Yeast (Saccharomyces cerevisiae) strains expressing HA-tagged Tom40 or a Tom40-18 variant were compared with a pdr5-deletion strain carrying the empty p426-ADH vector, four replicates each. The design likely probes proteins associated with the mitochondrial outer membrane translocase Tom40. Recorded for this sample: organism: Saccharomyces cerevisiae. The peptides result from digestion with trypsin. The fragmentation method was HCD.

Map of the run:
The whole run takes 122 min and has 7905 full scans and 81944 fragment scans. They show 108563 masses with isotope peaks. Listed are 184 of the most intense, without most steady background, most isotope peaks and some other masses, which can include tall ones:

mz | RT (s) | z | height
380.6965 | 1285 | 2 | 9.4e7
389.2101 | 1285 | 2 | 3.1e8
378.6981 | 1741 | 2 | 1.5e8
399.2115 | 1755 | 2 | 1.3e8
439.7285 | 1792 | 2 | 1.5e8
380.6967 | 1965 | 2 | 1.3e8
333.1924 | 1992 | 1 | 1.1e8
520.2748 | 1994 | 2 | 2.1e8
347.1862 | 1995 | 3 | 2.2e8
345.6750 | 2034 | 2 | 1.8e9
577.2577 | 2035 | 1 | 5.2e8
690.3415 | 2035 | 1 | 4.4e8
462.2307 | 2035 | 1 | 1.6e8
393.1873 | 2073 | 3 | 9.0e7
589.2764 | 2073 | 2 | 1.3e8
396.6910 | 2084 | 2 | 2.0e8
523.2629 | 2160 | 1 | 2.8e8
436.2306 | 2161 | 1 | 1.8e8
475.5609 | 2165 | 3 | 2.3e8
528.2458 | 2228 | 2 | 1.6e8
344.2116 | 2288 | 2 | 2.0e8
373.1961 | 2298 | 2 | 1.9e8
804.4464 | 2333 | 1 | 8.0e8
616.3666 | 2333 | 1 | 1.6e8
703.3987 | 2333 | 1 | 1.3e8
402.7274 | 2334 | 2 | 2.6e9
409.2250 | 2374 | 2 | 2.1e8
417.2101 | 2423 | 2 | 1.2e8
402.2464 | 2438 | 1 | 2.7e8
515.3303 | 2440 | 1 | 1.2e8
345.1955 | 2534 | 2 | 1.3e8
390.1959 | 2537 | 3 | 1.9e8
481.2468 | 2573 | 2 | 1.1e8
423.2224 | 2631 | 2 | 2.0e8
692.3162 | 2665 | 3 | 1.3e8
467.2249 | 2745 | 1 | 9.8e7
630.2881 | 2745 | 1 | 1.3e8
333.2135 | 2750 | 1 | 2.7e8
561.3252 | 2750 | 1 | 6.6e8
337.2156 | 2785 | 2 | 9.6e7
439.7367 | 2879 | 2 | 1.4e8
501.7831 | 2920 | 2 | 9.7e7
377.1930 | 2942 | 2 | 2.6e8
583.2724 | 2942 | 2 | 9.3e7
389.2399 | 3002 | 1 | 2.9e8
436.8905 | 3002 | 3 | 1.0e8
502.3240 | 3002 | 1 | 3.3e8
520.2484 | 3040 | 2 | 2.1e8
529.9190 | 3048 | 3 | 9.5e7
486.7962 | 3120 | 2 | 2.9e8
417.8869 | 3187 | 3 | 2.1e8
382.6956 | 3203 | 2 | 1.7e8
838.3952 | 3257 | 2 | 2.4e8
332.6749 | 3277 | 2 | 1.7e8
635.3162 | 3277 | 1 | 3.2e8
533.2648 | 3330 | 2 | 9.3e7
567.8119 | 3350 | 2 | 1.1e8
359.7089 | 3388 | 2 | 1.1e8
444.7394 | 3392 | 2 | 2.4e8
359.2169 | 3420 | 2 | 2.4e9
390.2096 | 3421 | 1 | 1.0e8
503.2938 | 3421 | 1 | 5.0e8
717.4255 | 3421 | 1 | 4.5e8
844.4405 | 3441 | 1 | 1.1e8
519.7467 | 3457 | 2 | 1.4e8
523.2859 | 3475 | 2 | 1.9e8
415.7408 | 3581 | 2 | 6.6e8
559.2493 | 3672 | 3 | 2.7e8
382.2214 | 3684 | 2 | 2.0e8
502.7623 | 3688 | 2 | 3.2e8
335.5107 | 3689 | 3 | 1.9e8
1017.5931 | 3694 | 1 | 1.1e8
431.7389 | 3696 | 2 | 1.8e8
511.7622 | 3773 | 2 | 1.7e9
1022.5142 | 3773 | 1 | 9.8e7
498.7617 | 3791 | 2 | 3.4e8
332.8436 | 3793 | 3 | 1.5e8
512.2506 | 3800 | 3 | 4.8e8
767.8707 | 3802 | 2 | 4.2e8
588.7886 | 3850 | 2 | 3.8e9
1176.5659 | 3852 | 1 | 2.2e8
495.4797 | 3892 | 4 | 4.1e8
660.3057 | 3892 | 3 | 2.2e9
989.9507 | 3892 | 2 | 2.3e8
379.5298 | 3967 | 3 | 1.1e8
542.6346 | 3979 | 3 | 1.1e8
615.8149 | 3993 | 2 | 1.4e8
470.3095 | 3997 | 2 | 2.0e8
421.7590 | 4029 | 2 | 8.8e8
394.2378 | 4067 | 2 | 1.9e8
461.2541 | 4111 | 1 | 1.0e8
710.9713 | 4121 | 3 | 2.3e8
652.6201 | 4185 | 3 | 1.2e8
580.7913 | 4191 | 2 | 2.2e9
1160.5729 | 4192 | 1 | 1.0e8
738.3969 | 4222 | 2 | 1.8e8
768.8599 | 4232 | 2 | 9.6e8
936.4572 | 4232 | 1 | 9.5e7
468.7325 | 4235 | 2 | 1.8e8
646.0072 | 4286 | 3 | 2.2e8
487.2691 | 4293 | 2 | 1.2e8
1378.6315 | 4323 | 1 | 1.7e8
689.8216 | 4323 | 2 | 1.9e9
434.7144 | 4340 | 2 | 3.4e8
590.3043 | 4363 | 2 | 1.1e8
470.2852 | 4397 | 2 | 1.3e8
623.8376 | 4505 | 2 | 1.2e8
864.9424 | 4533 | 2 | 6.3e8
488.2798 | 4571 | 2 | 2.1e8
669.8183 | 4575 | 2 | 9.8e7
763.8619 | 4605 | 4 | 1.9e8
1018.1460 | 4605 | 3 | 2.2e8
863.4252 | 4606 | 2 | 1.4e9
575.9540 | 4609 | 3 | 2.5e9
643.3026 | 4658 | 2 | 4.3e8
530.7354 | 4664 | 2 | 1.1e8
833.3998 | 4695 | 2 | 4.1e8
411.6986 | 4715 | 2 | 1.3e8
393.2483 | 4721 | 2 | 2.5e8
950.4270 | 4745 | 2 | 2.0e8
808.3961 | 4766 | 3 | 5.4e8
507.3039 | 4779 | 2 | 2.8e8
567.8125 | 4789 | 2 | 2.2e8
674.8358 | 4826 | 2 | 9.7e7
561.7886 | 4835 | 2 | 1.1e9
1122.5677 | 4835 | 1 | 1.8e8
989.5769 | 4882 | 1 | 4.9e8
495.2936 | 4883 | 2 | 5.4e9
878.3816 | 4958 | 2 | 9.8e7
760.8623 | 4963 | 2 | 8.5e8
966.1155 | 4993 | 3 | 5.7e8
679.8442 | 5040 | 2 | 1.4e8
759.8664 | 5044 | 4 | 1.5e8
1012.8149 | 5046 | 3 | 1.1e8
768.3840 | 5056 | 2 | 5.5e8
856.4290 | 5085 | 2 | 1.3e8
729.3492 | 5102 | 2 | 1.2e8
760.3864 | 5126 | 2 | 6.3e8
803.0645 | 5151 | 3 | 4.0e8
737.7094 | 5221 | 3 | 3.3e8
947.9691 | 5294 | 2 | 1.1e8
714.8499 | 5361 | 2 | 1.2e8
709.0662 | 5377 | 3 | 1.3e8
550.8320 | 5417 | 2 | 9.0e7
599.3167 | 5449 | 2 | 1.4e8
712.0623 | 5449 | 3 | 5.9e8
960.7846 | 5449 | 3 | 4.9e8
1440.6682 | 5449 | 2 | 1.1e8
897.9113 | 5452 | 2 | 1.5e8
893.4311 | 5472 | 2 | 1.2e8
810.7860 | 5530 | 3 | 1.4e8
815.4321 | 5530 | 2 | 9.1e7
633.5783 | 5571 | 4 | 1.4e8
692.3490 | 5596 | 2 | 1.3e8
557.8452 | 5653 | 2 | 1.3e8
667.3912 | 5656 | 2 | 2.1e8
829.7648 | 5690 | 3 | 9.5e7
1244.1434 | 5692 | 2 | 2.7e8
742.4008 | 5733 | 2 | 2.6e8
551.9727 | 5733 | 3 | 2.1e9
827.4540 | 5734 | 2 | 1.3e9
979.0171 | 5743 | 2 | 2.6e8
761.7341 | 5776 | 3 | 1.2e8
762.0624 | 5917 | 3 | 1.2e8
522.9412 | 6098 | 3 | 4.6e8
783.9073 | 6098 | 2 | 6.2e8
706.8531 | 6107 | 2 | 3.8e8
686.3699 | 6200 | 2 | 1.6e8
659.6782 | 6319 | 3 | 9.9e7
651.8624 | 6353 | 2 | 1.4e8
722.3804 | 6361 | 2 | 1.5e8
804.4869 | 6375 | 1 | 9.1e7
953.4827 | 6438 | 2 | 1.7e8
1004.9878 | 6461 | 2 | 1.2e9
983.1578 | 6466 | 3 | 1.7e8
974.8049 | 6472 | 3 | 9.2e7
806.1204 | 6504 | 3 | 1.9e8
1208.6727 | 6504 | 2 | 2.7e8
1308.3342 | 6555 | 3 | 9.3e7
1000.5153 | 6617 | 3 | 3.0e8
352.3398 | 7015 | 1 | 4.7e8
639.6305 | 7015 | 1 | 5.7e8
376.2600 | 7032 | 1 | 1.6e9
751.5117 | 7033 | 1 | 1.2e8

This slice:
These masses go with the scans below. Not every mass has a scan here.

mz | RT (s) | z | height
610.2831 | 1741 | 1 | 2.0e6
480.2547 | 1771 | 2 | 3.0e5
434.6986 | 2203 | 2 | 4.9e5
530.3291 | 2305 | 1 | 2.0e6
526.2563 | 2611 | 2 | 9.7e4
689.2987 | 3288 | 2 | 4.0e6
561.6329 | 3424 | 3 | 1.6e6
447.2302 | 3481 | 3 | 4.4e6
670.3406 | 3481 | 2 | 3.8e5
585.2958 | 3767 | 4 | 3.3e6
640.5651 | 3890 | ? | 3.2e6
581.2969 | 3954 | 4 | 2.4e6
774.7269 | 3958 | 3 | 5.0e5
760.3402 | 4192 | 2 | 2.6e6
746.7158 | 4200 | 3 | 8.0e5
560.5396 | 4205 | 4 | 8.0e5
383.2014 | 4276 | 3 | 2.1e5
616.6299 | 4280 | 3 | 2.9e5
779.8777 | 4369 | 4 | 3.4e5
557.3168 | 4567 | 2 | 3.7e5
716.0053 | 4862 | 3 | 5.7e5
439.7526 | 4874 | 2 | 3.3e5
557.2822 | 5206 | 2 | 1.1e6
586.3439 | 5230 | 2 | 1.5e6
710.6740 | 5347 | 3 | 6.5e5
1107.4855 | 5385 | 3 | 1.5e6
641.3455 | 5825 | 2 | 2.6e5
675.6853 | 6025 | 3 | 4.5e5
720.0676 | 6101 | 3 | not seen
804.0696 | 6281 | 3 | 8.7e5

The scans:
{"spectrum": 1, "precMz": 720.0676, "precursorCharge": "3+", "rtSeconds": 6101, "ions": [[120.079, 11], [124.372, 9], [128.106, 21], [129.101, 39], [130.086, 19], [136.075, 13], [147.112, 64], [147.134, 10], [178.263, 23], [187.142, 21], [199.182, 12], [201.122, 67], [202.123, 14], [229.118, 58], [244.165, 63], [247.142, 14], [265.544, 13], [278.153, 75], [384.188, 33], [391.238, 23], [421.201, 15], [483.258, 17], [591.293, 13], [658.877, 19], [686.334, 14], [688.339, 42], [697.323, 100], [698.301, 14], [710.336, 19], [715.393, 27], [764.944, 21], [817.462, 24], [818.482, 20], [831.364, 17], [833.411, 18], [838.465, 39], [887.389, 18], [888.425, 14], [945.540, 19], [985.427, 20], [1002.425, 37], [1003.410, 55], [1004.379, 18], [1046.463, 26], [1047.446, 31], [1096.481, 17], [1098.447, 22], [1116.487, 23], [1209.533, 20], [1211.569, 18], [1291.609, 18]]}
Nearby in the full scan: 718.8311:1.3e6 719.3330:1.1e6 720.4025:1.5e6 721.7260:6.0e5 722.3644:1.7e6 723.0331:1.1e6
Interpreted peaks: no ion series assigned
Shortlist: unassigned

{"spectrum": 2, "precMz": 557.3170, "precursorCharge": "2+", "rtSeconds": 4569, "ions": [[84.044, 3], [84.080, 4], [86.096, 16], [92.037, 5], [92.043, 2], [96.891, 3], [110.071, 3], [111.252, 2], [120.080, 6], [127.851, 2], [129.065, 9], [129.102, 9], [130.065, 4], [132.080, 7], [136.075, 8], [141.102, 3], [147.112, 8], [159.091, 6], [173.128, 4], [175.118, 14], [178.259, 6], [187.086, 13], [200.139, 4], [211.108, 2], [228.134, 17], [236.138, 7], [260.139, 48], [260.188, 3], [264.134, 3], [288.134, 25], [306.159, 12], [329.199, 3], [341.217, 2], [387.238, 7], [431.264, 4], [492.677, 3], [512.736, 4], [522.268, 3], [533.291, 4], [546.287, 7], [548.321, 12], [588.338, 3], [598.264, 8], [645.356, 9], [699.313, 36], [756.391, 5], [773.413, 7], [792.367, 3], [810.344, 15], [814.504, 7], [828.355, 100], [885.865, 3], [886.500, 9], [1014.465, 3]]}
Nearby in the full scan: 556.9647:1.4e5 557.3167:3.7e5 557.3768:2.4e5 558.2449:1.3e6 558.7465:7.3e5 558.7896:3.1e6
Interpreted peaks: y1 = 147.112 | y5 = 431.264 | y6 = 546.287 | y7 = 645.356 | y8 = 773.413 | y9 = 886.500 | b2 = 228.134 | b3 = 341.217 | y1-H2O = 129.102 | y8-NH3 = 756.391 | b2-NH3 = 211.108 | a2 = 200.139 | immonium Q-NH3 = 84.044 | immonium K-NH3 = 84.080 | immonium L/I = 86.096
Shortlist:
1) LNIQVDGGLGK - secure, 99%

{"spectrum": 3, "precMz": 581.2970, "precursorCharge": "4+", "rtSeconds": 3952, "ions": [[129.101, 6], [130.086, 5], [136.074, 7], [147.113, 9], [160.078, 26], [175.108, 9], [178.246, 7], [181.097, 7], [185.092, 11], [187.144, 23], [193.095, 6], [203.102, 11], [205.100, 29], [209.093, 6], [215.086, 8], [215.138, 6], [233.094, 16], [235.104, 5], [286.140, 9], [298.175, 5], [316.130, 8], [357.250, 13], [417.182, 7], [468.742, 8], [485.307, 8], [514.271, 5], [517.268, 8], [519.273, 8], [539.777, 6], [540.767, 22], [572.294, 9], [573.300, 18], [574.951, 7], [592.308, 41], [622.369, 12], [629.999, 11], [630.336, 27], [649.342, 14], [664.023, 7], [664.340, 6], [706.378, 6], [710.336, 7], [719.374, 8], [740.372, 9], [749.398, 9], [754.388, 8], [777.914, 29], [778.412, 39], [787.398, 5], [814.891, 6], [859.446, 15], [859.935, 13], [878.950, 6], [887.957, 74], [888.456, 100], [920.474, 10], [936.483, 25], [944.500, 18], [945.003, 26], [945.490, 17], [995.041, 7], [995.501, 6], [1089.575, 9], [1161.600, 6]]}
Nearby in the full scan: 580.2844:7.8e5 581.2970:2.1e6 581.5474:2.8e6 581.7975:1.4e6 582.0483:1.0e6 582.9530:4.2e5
Interpreted peaks: y1 = 147.113 | y3 = 357.250 | y5 = 485.307 | y6 = 622.369 | y11 = 1089.575 | y13++ = 649.342 | y15++ = 749.398 | y16++ = 777.914 | y17++ = 859.446 | y17+++ = 573.300 | y18++ = 887.957 | y18+++ = 592.308 | y19++ = 944.500 | y19+++ = 629.999 | b2 = 233.094 | y1-H2O = 129.101 | y1-NH3 = 130.086 | y12-NH3++ = 572.294 | y18-H2O++ = 878.950 | b2-H2O = 215.086 | b3-H2O = 316.130 | b4-H2O = 417.182 | a2 = 205.100 | int. TT-CO = 175.108 | int. TT-H2O = 185.092 | int. TI-CO = 187.144 | int. TT = 203.102 | int. TI = 215.138 | immonium Y = 136.074 | y16++ 13C = 778.412 | y18++ 13C = 888.456 | y19++ 13C = 945.003
Shortlist:
1) MTTTIGYGSLHAGSHSVHGAPLK - secure, 99%

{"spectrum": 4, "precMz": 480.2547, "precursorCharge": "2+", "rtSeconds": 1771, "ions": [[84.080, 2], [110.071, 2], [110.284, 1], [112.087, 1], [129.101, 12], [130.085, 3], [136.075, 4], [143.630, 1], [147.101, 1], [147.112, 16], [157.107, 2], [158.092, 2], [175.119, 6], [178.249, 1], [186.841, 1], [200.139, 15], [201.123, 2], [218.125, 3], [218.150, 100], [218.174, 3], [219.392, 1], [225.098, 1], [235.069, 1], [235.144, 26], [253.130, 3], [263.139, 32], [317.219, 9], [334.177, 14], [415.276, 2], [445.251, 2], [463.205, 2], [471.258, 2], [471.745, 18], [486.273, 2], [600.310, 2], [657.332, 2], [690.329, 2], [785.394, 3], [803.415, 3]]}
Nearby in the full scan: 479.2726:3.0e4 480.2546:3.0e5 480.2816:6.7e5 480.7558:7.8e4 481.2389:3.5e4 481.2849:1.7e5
Interpreted peaks: y1 = 175.119 | y6 = 690.329 | y7 = 803.415 | b4 = 486.273 | b5 = 600.310 | b6 = 657.332 | b7 = 785.394 | y1-H2O = 157.107 | y1-NH3 = 158.092 | precursor-H2O++ = 471.258 | precursor-NH3++ = 471.745 | immonium R-NH3 = 112.087
Shortlist:
1) RISENGQR - probable, 90%

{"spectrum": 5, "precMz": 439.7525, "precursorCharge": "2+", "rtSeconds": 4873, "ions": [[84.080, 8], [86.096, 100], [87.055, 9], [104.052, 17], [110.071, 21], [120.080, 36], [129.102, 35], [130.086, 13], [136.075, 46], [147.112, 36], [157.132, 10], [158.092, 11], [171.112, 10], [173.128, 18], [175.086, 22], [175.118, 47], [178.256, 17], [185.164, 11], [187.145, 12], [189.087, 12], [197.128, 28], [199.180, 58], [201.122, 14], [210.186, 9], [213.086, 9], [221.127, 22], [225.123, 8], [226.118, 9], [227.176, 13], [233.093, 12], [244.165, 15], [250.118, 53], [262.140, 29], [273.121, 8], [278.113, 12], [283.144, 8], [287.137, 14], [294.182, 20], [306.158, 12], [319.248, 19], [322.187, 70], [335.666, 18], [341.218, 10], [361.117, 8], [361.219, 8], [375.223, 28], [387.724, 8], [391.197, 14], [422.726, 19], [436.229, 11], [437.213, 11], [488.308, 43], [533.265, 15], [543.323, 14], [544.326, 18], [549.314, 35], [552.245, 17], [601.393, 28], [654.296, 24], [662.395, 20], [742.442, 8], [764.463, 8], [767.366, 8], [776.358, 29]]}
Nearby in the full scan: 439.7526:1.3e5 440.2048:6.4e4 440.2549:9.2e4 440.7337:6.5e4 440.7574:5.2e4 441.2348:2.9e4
Interpreted peaks: y1 = 147.112 | y2 = 262.140 | y3 = 375.223 | y4 = 488.308 | y5 = 601.393 | b2 = 278.113 | b3 = 391.197 | y1-H2O = 129.102 | y1-NH3 = 130.086 | a1 = 87.055 | a2 = 250.118 | immonium K-NH3 = 84.080 | immonium L/I = 86.096 | immonium Y = 136.075
Shortlist:
1) NYLLLDK - secure, 99%

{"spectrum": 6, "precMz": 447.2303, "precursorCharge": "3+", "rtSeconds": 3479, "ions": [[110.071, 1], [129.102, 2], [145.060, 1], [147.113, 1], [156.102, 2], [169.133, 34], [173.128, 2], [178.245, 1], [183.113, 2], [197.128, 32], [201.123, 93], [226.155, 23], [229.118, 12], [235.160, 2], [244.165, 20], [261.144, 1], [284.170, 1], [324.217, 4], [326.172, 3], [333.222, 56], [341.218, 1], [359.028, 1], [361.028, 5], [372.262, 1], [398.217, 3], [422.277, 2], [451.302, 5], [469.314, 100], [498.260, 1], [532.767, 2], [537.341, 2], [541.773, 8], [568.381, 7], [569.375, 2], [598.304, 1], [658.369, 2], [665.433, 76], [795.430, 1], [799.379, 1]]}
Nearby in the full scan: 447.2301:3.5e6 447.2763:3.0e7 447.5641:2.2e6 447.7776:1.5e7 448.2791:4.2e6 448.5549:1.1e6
Interpreted peaks: y1 = 147.113 | y2 = 284.170 | y6 = 658.369 | y7 = 795.430 | y7++ = 398.217 | y9++ = 498.260 | y10++ = 541.773 | y11++ = 598.304 | b2 = 145.060 | y1-H2O = 129.102 | y10-H2O++ = 532.767 | immonium H = 110.071
Shortlist:
1) GSISAEHGIGFHK - probable, 90%

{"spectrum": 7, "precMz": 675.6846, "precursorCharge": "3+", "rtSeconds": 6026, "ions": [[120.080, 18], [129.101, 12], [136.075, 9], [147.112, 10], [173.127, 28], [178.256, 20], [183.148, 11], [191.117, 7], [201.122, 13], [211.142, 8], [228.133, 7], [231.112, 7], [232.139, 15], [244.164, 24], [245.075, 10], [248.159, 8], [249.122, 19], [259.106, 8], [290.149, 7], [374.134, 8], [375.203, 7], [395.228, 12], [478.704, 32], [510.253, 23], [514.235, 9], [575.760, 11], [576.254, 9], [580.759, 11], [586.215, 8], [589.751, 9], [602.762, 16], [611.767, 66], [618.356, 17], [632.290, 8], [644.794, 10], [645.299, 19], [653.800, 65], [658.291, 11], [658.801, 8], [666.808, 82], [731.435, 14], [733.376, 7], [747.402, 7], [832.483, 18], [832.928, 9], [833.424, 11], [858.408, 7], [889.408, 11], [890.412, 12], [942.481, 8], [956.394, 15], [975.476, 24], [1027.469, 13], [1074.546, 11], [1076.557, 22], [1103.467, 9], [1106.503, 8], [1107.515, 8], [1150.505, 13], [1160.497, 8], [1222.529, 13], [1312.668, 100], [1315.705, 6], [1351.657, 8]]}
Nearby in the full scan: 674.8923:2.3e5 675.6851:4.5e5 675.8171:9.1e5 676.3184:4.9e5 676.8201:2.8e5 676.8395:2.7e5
Interpreted peaks: y9 = 975.476 | y10 = 1074.546 | y12 = 1351.657 | y15++ = 832.928 | b3 = 290.149 | immonium F = 120.080 | immonium Y = 136.075 | y15++ 13C = 833.424
Shortlist:
1) AAFASLLNYVGSDDLQGKR - favoured, 70%

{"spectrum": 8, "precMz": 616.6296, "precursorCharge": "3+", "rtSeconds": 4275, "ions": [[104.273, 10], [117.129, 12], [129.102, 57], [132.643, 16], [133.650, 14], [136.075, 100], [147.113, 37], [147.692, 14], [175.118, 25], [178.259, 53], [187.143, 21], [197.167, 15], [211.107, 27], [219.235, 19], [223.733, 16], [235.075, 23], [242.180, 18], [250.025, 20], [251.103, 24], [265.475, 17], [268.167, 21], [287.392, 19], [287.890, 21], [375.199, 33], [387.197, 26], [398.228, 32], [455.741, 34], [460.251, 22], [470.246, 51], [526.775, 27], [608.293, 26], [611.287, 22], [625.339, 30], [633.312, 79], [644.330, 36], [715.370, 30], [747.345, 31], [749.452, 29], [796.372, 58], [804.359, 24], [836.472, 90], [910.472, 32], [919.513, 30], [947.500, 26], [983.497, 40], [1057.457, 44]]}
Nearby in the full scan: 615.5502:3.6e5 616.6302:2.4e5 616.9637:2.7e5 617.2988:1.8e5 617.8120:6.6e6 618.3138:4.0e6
Interpreted peaks: y1 = 175.118 | y4 = 470.246 | y5 = 633.312 | y6 = 796.372 | y8 = 1057.457 | b10++ = 608.293 | immonium Y = 136.075
Shortlist:
1) KITDLGYSC[+71.0371]YYSHAR - probable, 90%

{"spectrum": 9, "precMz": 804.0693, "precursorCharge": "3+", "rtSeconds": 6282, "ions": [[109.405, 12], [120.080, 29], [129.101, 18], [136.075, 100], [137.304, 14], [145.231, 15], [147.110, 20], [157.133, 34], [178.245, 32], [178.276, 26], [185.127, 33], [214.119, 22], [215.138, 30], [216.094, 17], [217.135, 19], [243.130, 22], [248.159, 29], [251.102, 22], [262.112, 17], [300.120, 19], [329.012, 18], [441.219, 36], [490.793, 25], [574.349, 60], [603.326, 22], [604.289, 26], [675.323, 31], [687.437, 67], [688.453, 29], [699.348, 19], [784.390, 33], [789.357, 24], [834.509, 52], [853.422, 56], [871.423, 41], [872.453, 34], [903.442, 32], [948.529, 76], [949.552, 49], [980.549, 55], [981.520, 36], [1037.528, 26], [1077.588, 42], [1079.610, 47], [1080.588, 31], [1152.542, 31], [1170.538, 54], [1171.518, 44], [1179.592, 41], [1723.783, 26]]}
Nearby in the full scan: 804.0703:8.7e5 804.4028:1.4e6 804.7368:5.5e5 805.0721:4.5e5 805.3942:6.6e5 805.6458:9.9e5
Interpreted peaks: y1 = 147.110 | y2 = 248.159 | y5 = 574.349 | y6 = 687.437 | y7 = 834.509 | y8 = 948.529 | y9 = 1077.588 | b2 = 243.130 | b6 = 784.390 | b7 = 871.423 | b10 = 1170.538 | b14 = 1723.783 | y1-H2O = 129.101 | b5-H2O = 603.326 | b7-H2O = 853.422 | b10-H2O = 1152.542 | a2 = 215.138 | int. YS = 251.102 | immonium F = 120.080 | immonium Y = 136.075
Shortlist:
1) ELIQHYSPSDYENFINVLTK - secure, 99%

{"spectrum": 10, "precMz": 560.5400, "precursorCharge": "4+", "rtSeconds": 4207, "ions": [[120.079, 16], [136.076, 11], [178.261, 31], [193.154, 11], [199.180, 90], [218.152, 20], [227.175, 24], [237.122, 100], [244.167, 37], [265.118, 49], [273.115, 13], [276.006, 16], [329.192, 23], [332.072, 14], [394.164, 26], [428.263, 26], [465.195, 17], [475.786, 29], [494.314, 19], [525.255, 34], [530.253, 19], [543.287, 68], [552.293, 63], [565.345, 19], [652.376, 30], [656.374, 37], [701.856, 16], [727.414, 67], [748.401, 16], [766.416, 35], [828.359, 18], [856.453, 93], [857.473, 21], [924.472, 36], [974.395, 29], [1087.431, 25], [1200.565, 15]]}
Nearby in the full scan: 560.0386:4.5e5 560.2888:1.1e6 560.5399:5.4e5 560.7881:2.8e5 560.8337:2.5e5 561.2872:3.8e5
Interpreted peaks: y2 = 244.167 | y4 = 494.314 | y5 = 565.345 | y6 = 652.376 | y7 = 766.416 | y9 = 924.472 | b2 = 227.175 | b11 = 1200.565 | y7-H2O = 748.401 | a2 = 199.180 | immonium F = 120.079
Shortlist:
1) LIFNNTSHSEGISANSAIHPK selected as M+2 - probable, 90%

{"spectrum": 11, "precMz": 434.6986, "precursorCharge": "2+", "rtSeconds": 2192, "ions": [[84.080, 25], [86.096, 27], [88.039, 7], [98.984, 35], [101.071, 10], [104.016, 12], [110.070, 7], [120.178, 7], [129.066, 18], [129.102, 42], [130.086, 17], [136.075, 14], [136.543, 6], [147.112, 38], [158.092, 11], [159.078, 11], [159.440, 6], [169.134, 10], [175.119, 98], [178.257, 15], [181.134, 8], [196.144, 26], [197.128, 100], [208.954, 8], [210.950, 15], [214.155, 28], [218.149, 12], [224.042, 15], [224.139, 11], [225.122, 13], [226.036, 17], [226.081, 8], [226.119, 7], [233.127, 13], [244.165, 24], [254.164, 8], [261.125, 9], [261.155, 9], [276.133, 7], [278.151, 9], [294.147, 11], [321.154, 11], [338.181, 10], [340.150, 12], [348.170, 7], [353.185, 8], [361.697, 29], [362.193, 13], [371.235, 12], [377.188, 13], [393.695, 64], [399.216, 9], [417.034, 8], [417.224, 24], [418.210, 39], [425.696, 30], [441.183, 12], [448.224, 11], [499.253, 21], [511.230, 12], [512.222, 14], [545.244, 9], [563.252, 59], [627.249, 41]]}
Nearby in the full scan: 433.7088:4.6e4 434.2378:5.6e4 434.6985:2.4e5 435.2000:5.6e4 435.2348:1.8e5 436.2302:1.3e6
Interpreted peaks: y1 = 147.112 | y2 = 294.147 | y3 = 441.183 | y4 = 512.222 | y5 = 627.249 | y1-H2O = 129.102 | y1-NH3 = 130.086 | y3-CH4SO = 377.188 | y4-CH4SO = 448.224 | y5-CH4SO = 563.252 | b2-H2O = 224.139 | b2-NH3 = 225.122 | b3-NH3 = 340.150 | a1 = 101.071 | a2 = 214.155 | precursor-H2O++ = 425.696 | immonium K-NH3 = 84.080 | immonium L/I = 86.096 | immonium D = 88.039
Shortlist:
1) QIDAM[Oxidation]M[Oxidation]K - probable, 95%

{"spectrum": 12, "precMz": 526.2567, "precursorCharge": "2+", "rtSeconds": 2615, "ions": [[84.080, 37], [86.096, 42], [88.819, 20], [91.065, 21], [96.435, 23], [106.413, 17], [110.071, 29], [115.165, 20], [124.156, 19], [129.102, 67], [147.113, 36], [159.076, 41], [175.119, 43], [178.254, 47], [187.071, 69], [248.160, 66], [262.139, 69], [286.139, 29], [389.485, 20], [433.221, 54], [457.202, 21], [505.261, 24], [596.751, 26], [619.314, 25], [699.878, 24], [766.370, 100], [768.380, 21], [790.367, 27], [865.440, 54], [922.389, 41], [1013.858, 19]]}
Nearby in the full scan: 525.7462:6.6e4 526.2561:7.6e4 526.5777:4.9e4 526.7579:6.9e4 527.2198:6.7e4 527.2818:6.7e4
Interpreted peaks: y1 = 147.113 | y2 = 262.139 | y4 = 505.261 | y6 = 766.370 | y7 = 865.440 | y7++ = 433.221 | b2 = 187.071 | b3 = 286.139 | b7 = 790.367 | y1-H2O = 129.102 | a2 = 159.076 | immonium K-NH3 = 84.080
Shortlist:
1) GEVFNKDDK - secure, 99%

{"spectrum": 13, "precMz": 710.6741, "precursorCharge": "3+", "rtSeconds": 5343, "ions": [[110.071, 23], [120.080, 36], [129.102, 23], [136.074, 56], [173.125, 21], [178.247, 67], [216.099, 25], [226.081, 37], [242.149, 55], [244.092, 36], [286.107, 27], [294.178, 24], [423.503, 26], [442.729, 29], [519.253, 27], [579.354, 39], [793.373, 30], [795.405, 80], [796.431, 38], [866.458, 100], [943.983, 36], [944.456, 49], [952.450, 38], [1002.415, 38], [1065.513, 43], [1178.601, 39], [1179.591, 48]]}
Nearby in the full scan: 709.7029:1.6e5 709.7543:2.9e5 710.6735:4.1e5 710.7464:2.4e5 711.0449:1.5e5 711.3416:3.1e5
Interpreted peaks: y2 = 294.178 | y5 = 579.354 | y8 = 866.458 | y17++ = 943.983 | b2 = 244.092 | y1-H2O = 129.102 | b2-H2O = 226.081 | b9-H2O = 1002.415 | a2 = 216.099 | immonium F = 120.080 | immonium Y = 136.074
Shortlist:
1) ENPDGTKDYMLASESVVFK - uncertain, 60%

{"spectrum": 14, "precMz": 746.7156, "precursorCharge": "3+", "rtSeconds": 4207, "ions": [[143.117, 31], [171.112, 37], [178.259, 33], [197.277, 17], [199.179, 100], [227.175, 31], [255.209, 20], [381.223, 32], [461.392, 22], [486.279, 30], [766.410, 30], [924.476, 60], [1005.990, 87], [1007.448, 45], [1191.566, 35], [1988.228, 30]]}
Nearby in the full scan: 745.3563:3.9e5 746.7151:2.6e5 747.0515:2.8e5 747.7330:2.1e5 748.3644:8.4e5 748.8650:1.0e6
Interpreted peaks: y3 = 381.223 | y7 = 766.410 | y9 = 924.476 | y19++ = 1005.990 | b2 = 227.175 | a2 = 199.179 | int. GI-CO = 143.117 | int. GI = 171.112
Shortlist:
1) LIFNNTSHSEGISANSAIHPK selected as M+1 - uncertain, 60%

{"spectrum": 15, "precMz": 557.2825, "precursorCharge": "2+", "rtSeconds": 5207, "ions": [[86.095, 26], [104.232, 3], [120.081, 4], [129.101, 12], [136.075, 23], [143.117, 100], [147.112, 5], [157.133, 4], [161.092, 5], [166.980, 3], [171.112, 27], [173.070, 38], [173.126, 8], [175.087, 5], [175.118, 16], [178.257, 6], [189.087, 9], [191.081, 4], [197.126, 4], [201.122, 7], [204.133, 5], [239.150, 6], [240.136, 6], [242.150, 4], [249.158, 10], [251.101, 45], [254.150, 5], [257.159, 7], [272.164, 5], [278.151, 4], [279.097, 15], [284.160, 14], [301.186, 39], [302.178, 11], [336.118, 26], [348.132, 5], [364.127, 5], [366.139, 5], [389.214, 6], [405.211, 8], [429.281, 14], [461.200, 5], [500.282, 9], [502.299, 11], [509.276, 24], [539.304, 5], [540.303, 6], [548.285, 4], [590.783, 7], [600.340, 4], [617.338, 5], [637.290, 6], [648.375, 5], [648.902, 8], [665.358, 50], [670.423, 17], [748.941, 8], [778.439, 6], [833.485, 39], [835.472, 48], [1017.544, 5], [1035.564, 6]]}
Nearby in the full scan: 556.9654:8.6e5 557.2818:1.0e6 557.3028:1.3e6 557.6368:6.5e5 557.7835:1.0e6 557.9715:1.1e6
Interpreted peaks: y1 = 175.118 | y3 = 389.214 | y4 = 502.299 | y5 = 665.358 | y6 = 778.439 | y7 = 835.472 | b2 = 279.097 | b3 = 336.118 | a2 = 251.101 | immonium L/I = 86.095 | immonium Y = 136.075
Shortlist:
1) DYGIYIVDR - secure, 99%

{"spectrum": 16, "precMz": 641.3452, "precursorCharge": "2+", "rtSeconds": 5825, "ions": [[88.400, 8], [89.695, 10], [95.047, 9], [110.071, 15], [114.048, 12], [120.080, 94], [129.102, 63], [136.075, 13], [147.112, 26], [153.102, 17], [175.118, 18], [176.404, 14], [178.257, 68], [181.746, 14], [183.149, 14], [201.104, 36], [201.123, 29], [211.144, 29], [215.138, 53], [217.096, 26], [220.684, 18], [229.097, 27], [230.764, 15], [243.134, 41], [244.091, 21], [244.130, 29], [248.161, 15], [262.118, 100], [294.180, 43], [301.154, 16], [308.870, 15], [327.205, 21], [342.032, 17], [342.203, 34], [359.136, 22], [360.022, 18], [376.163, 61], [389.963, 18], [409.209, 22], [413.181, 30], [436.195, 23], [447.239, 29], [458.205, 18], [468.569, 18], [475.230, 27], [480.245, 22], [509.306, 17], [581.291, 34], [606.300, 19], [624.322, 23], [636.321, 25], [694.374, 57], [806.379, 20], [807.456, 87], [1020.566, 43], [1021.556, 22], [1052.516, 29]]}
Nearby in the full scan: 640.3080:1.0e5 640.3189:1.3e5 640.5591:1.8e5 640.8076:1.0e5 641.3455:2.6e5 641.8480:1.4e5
Interpreted peaks: y2 = 294.180 | y3 = 409.209 | y4 = 480.245 | y5 = 581.291 | y6 = 694.374 | y7 = 807.456 | y9 = 1020.566 | b2 = 262.118 | b3 = 376.163 | b4 = 475.230 | b3-NH3 = 359.136 | b4-NH3 = 458.205 | immonium F = 120.080
Shortlist:
1) FNNVLLTADKF - secure, 99%

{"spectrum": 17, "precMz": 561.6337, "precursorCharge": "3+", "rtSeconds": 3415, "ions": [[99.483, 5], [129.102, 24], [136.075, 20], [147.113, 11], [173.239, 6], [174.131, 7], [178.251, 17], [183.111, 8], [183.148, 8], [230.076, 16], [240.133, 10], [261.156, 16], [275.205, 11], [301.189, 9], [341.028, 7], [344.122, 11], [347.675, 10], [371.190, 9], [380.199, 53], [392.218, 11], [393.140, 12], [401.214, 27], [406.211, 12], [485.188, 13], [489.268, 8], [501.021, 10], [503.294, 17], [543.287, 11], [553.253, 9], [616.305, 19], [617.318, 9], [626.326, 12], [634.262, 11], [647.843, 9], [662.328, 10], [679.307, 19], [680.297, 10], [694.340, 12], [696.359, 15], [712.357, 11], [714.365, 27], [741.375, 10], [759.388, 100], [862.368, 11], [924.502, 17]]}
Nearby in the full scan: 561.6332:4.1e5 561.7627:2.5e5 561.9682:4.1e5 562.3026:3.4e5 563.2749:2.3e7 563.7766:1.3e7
Interpreted peaks: y1 = 147.113 | y2 = 275.205 | y5 = 662.328 | y6 = 759.388 | y6++ = 380.199 | b6 = 714.365 | b7++ = 406.211 | b8 = 924.502 | y1-H2O = 129.102 | y6-H2O = 741.375 | y6-H2O++ = 371.190 | b6-H2O = 696.359 | int. PEEE = 485.188
Shortlist:
1) EVEKEVPIPEEEKK - probable, 90%

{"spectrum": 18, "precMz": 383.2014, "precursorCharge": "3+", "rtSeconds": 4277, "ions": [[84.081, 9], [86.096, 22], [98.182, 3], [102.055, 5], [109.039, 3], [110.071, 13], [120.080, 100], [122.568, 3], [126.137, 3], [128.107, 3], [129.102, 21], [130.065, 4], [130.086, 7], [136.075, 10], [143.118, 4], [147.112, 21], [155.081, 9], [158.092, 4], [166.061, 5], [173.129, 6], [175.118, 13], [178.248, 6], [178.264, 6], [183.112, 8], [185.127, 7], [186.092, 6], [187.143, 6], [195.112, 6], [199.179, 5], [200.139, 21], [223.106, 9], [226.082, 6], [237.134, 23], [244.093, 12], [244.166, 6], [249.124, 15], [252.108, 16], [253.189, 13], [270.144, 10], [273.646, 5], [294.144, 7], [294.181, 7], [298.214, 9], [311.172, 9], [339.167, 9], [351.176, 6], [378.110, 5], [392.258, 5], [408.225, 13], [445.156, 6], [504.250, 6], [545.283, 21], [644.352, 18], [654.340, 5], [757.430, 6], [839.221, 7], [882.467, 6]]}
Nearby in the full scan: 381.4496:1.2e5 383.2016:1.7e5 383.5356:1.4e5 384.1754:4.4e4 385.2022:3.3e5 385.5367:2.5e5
Interpreted peaks: y1 = 147.112 | y2 = 294.181 | y3 = 408.225 | y4 = 545.283 | y5 = 644.352 | y6 = 757.430 | b4 = 504.250 | y1-H2O = 129.102 | y1-NH3 = 130.086 | a2 = 249.124 | int. EN-H2O = 226.082 | int. VH = 237.134 | int. EN = 244.093 | int. HN = 252.108 | int. VHN = 351.176 | immonium K-NH3 = 84.081 | immonium L/I = 86.096 | immonium E = 102.055 | immonium H = 110.071 | immonium F = 120.080
Shortlist:
1) FENIVHNFK - secure, 99%

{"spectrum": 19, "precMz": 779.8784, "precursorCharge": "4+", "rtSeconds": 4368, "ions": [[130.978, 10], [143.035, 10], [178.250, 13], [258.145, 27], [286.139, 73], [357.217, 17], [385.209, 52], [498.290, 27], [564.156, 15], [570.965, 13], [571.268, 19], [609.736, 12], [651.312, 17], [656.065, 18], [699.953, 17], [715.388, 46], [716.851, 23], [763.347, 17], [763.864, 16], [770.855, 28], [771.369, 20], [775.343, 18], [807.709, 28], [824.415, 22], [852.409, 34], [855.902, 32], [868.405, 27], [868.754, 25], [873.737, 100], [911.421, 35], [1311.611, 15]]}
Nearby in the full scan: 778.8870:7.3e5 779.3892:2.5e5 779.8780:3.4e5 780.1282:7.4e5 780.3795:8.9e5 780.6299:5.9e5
Interpreted peaks: y12++ = 763.864 | y14++ = 855.902 | y20+++ = 807.709 | y22+++ = 873.737 | y23+++ = 911.421 | b3 = 286.139 | b4 = 385.209 | b5 = 498.290 | y3-H2O = 357.217 | a3 = 258.145
Shortlist:
1) N[+0.9840]GLVLPTHSQEQTPSHTC[+71.0371]NHEM[+15.9949]LVLSR - uncertain, 55%

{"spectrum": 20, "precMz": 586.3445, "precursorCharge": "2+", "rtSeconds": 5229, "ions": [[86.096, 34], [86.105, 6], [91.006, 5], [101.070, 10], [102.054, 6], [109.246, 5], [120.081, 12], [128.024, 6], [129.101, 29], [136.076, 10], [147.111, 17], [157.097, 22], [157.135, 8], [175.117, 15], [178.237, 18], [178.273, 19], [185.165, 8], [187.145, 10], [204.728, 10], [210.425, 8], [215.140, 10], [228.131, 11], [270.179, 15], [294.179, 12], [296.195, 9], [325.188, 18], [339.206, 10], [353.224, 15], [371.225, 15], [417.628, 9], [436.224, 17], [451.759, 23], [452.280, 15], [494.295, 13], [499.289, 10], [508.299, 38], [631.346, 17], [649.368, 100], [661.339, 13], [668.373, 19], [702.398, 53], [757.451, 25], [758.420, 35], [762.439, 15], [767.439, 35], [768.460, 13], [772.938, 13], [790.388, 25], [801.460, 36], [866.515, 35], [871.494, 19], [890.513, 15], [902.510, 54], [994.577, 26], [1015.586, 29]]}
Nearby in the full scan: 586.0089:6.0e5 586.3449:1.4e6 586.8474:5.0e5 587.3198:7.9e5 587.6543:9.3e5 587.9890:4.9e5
Interpreted peaks: y1 = 147.111 | y2 = 294.179 | y4 = 494.295 | y5 = 631.346 | y6 = 702.398 | y7 = 801.460 | y8 = 902.510 | y8++ = 451.759 | y9 = 1015.586 | y9++ = 508.299 | b2 = 157.097 | b3 = 270.179 | b4 = 371.225 | y9-H2O++ = 499.289 | b4-H2O = 353.224 | b5-H2O = 452.280 | a2 = 129.101 | int. LT-CO = 187.145 | int. LT = 215.140 | immonium L/I = 86.096 | immonium F = 120.081
Shortlist:
1) GVLTVAHSIFK - secure, 99%

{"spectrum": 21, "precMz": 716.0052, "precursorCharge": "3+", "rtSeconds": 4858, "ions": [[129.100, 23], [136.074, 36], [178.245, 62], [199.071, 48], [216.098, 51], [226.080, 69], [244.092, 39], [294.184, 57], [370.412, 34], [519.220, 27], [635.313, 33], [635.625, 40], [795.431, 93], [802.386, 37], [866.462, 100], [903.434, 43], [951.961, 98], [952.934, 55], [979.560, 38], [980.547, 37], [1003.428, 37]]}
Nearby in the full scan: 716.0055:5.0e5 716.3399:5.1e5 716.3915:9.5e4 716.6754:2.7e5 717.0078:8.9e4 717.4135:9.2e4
Interpreted peaks: y2 = 294.184 | y7 = 795.431 | y8 = 866.462 | y9 = 979.560 | y16++ = 903.434 | y17++ = 951.961 | b2 = 244.092 | b2-H2O = 226.080 | a2 = 216.098 | immonium Y = 136.074
Shortlist:
1) ENPDGTKDYM[Oxidation]LASESVVFK - probable, 90%

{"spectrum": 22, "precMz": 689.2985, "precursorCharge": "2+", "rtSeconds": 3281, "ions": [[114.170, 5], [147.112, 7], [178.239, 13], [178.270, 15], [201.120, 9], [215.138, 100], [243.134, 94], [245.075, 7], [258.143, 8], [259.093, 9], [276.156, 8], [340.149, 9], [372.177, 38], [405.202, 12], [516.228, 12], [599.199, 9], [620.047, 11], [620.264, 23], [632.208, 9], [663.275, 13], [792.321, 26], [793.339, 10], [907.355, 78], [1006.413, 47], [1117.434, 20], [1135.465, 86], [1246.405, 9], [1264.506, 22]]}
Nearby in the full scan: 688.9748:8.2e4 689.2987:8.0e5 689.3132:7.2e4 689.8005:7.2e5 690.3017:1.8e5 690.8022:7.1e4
Interpreted peaks: y1 = 147.112 | y2 = 276.156 | y3 = 405.202 | y5 = 663.275 | y6 = 792.321 | y7 = 907.355 | y8 = 1006.413 | y9 = 1135.465 | y10 = 1264.506 | b2 = 243.134 | b3 = 372.177 | y2-H2O = 258.143 | y4-H2O = 516.228 | y9-H2O = 1117.434 | a2 = 215.138 | int. DE = 245.075 | int. EE = 259.093
Shortlist:
1) LEEVDEEEEEK - secure, 99%

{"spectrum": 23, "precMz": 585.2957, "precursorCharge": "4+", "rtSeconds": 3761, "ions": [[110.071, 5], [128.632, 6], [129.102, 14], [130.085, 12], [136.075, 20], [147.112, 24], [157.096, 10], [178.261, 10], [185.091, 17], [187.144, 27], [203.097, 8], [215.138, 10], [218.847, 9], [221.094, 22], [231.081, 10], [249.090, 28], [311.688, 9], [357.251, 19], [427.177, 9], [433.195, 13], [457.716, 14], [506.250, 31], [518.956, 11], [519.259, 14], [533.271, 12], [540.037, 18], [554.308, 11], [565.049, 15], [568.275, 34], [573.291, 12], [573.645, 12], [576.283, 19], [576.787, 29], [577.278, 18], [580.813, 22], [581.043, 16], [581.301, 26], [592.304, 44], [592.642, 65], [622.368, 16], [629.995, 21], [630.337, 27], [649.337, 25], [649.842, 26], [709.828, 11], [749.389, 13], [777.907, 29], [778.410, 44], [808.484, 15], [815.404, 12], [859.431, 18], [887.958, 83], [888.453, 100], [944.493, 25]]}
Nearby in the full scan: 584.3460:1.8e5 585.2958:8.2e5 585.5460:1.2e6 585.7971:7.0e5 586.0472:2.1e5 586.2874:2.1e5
Relative to scan 3, this peptide measures about 15.99 Da heavier. The peaks in common include that scan's y15++, y16++, y17++, y17+++, y18++, y18+++, y19++ and y19+++. Shifted by that mass: that scan's b2 to 249.090.
Interpreted peaks: y1 = 147.112 | y3 = 357.251 | y6 = 622.368 | y6++ = 311.688 | y12++ = 580.813 | y13++ = 649.337 | y15++ = 749.389 | y16++ = 777.907 | y17++ = 859.431 | y17+++ = 573.291 | y18++ = 887.958 | y18+++ = 592.304 | y19++ = 944.493 | y19+++ = 629.995 | b2 = 249.090 | y1-H2O = 129.102 | y1-NH3 = 130.085 | b2-CH4SO = 185.091 | b2-H2O = 231.081 | a2 = 221.094 | precursor-NH3++++ = 581.043 | int. TI-CO = 187.144 | int. TI = 215.138 | immonium H = 110.071 | immonium Y = 136.075 | y18+++ 13C = 592.642 | y13++ 13C = 649.842 | y16++ 13C = 778.410 | y18++ 13C = 888.453
Shortlist:
1) M[Oxidation]TTTIGYGSLHAGSHSVHGAPLK - secure, 99%

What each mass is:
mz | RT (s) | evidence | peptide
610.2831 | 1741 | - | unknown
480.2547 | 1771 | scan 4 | RISENGQR
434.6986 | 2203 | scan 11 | QIDAM[Oxidation]M[Oxidation]K
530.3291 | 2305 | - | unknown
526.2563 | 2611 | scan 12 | GEVFNKDDK
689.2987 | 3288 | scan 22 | LEEVDEEEEEK
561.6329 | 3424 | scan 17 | EVEKEVPIPEEEKK
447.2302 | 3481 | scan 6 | GSISAEHGIGFHK
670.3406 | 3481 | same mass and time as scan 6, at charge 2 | GSISAEHGIGFHK
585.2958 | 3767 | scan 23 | M[Oxidation]TTTIGYGSLHAGSHSVHGAPLK
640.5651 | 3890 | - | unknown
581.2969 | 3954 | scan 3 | MTTTIGYGSLHAGSHSVHGAPLK
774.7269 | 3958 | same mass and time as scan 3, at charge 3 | MTTTIGYGSLHAGSHSVHGAPLK
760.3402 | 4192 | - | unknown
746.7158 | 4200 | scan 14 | LIFNNTSHSEGISANSAIHPK selected as M+1 (uncertain)
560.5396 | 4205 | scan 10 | LIFNNTSHSEGISANSAIHPK selected as M+2
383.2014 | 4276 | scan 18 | FENIVHNFK
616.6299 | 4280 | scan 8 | KITDLGYSC[+71.0371]YYSHAR
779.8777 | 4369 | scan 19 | N[+0.9840]GLVLPTHSQEQTPSHTC[+71.0371]NHEM[+15.9949]LVLSR (uncertain)
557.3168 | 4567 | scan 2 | LNIQVDGGLGK
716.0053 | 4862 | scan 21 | ENPDGTKDYM[Oxidation]LASESVVFK
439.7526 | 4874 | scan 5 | NYLLLDK
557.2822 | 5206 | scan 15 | DYGIYIVDR
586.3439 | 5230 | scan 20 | GVLTVAHSIFK
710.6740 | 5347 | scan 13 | ENPDGTKDYMLASESVVFK (uncertain)
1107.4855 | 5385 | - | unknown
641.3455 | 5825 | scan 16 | FNNVLLTADKF
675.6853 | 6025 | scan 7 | AAFASLLNYVGSDDLQGKR (uncertain)
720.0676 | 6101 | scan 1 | unknown
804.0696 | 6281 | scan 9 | ELIQHYSPSDYENFINVLTK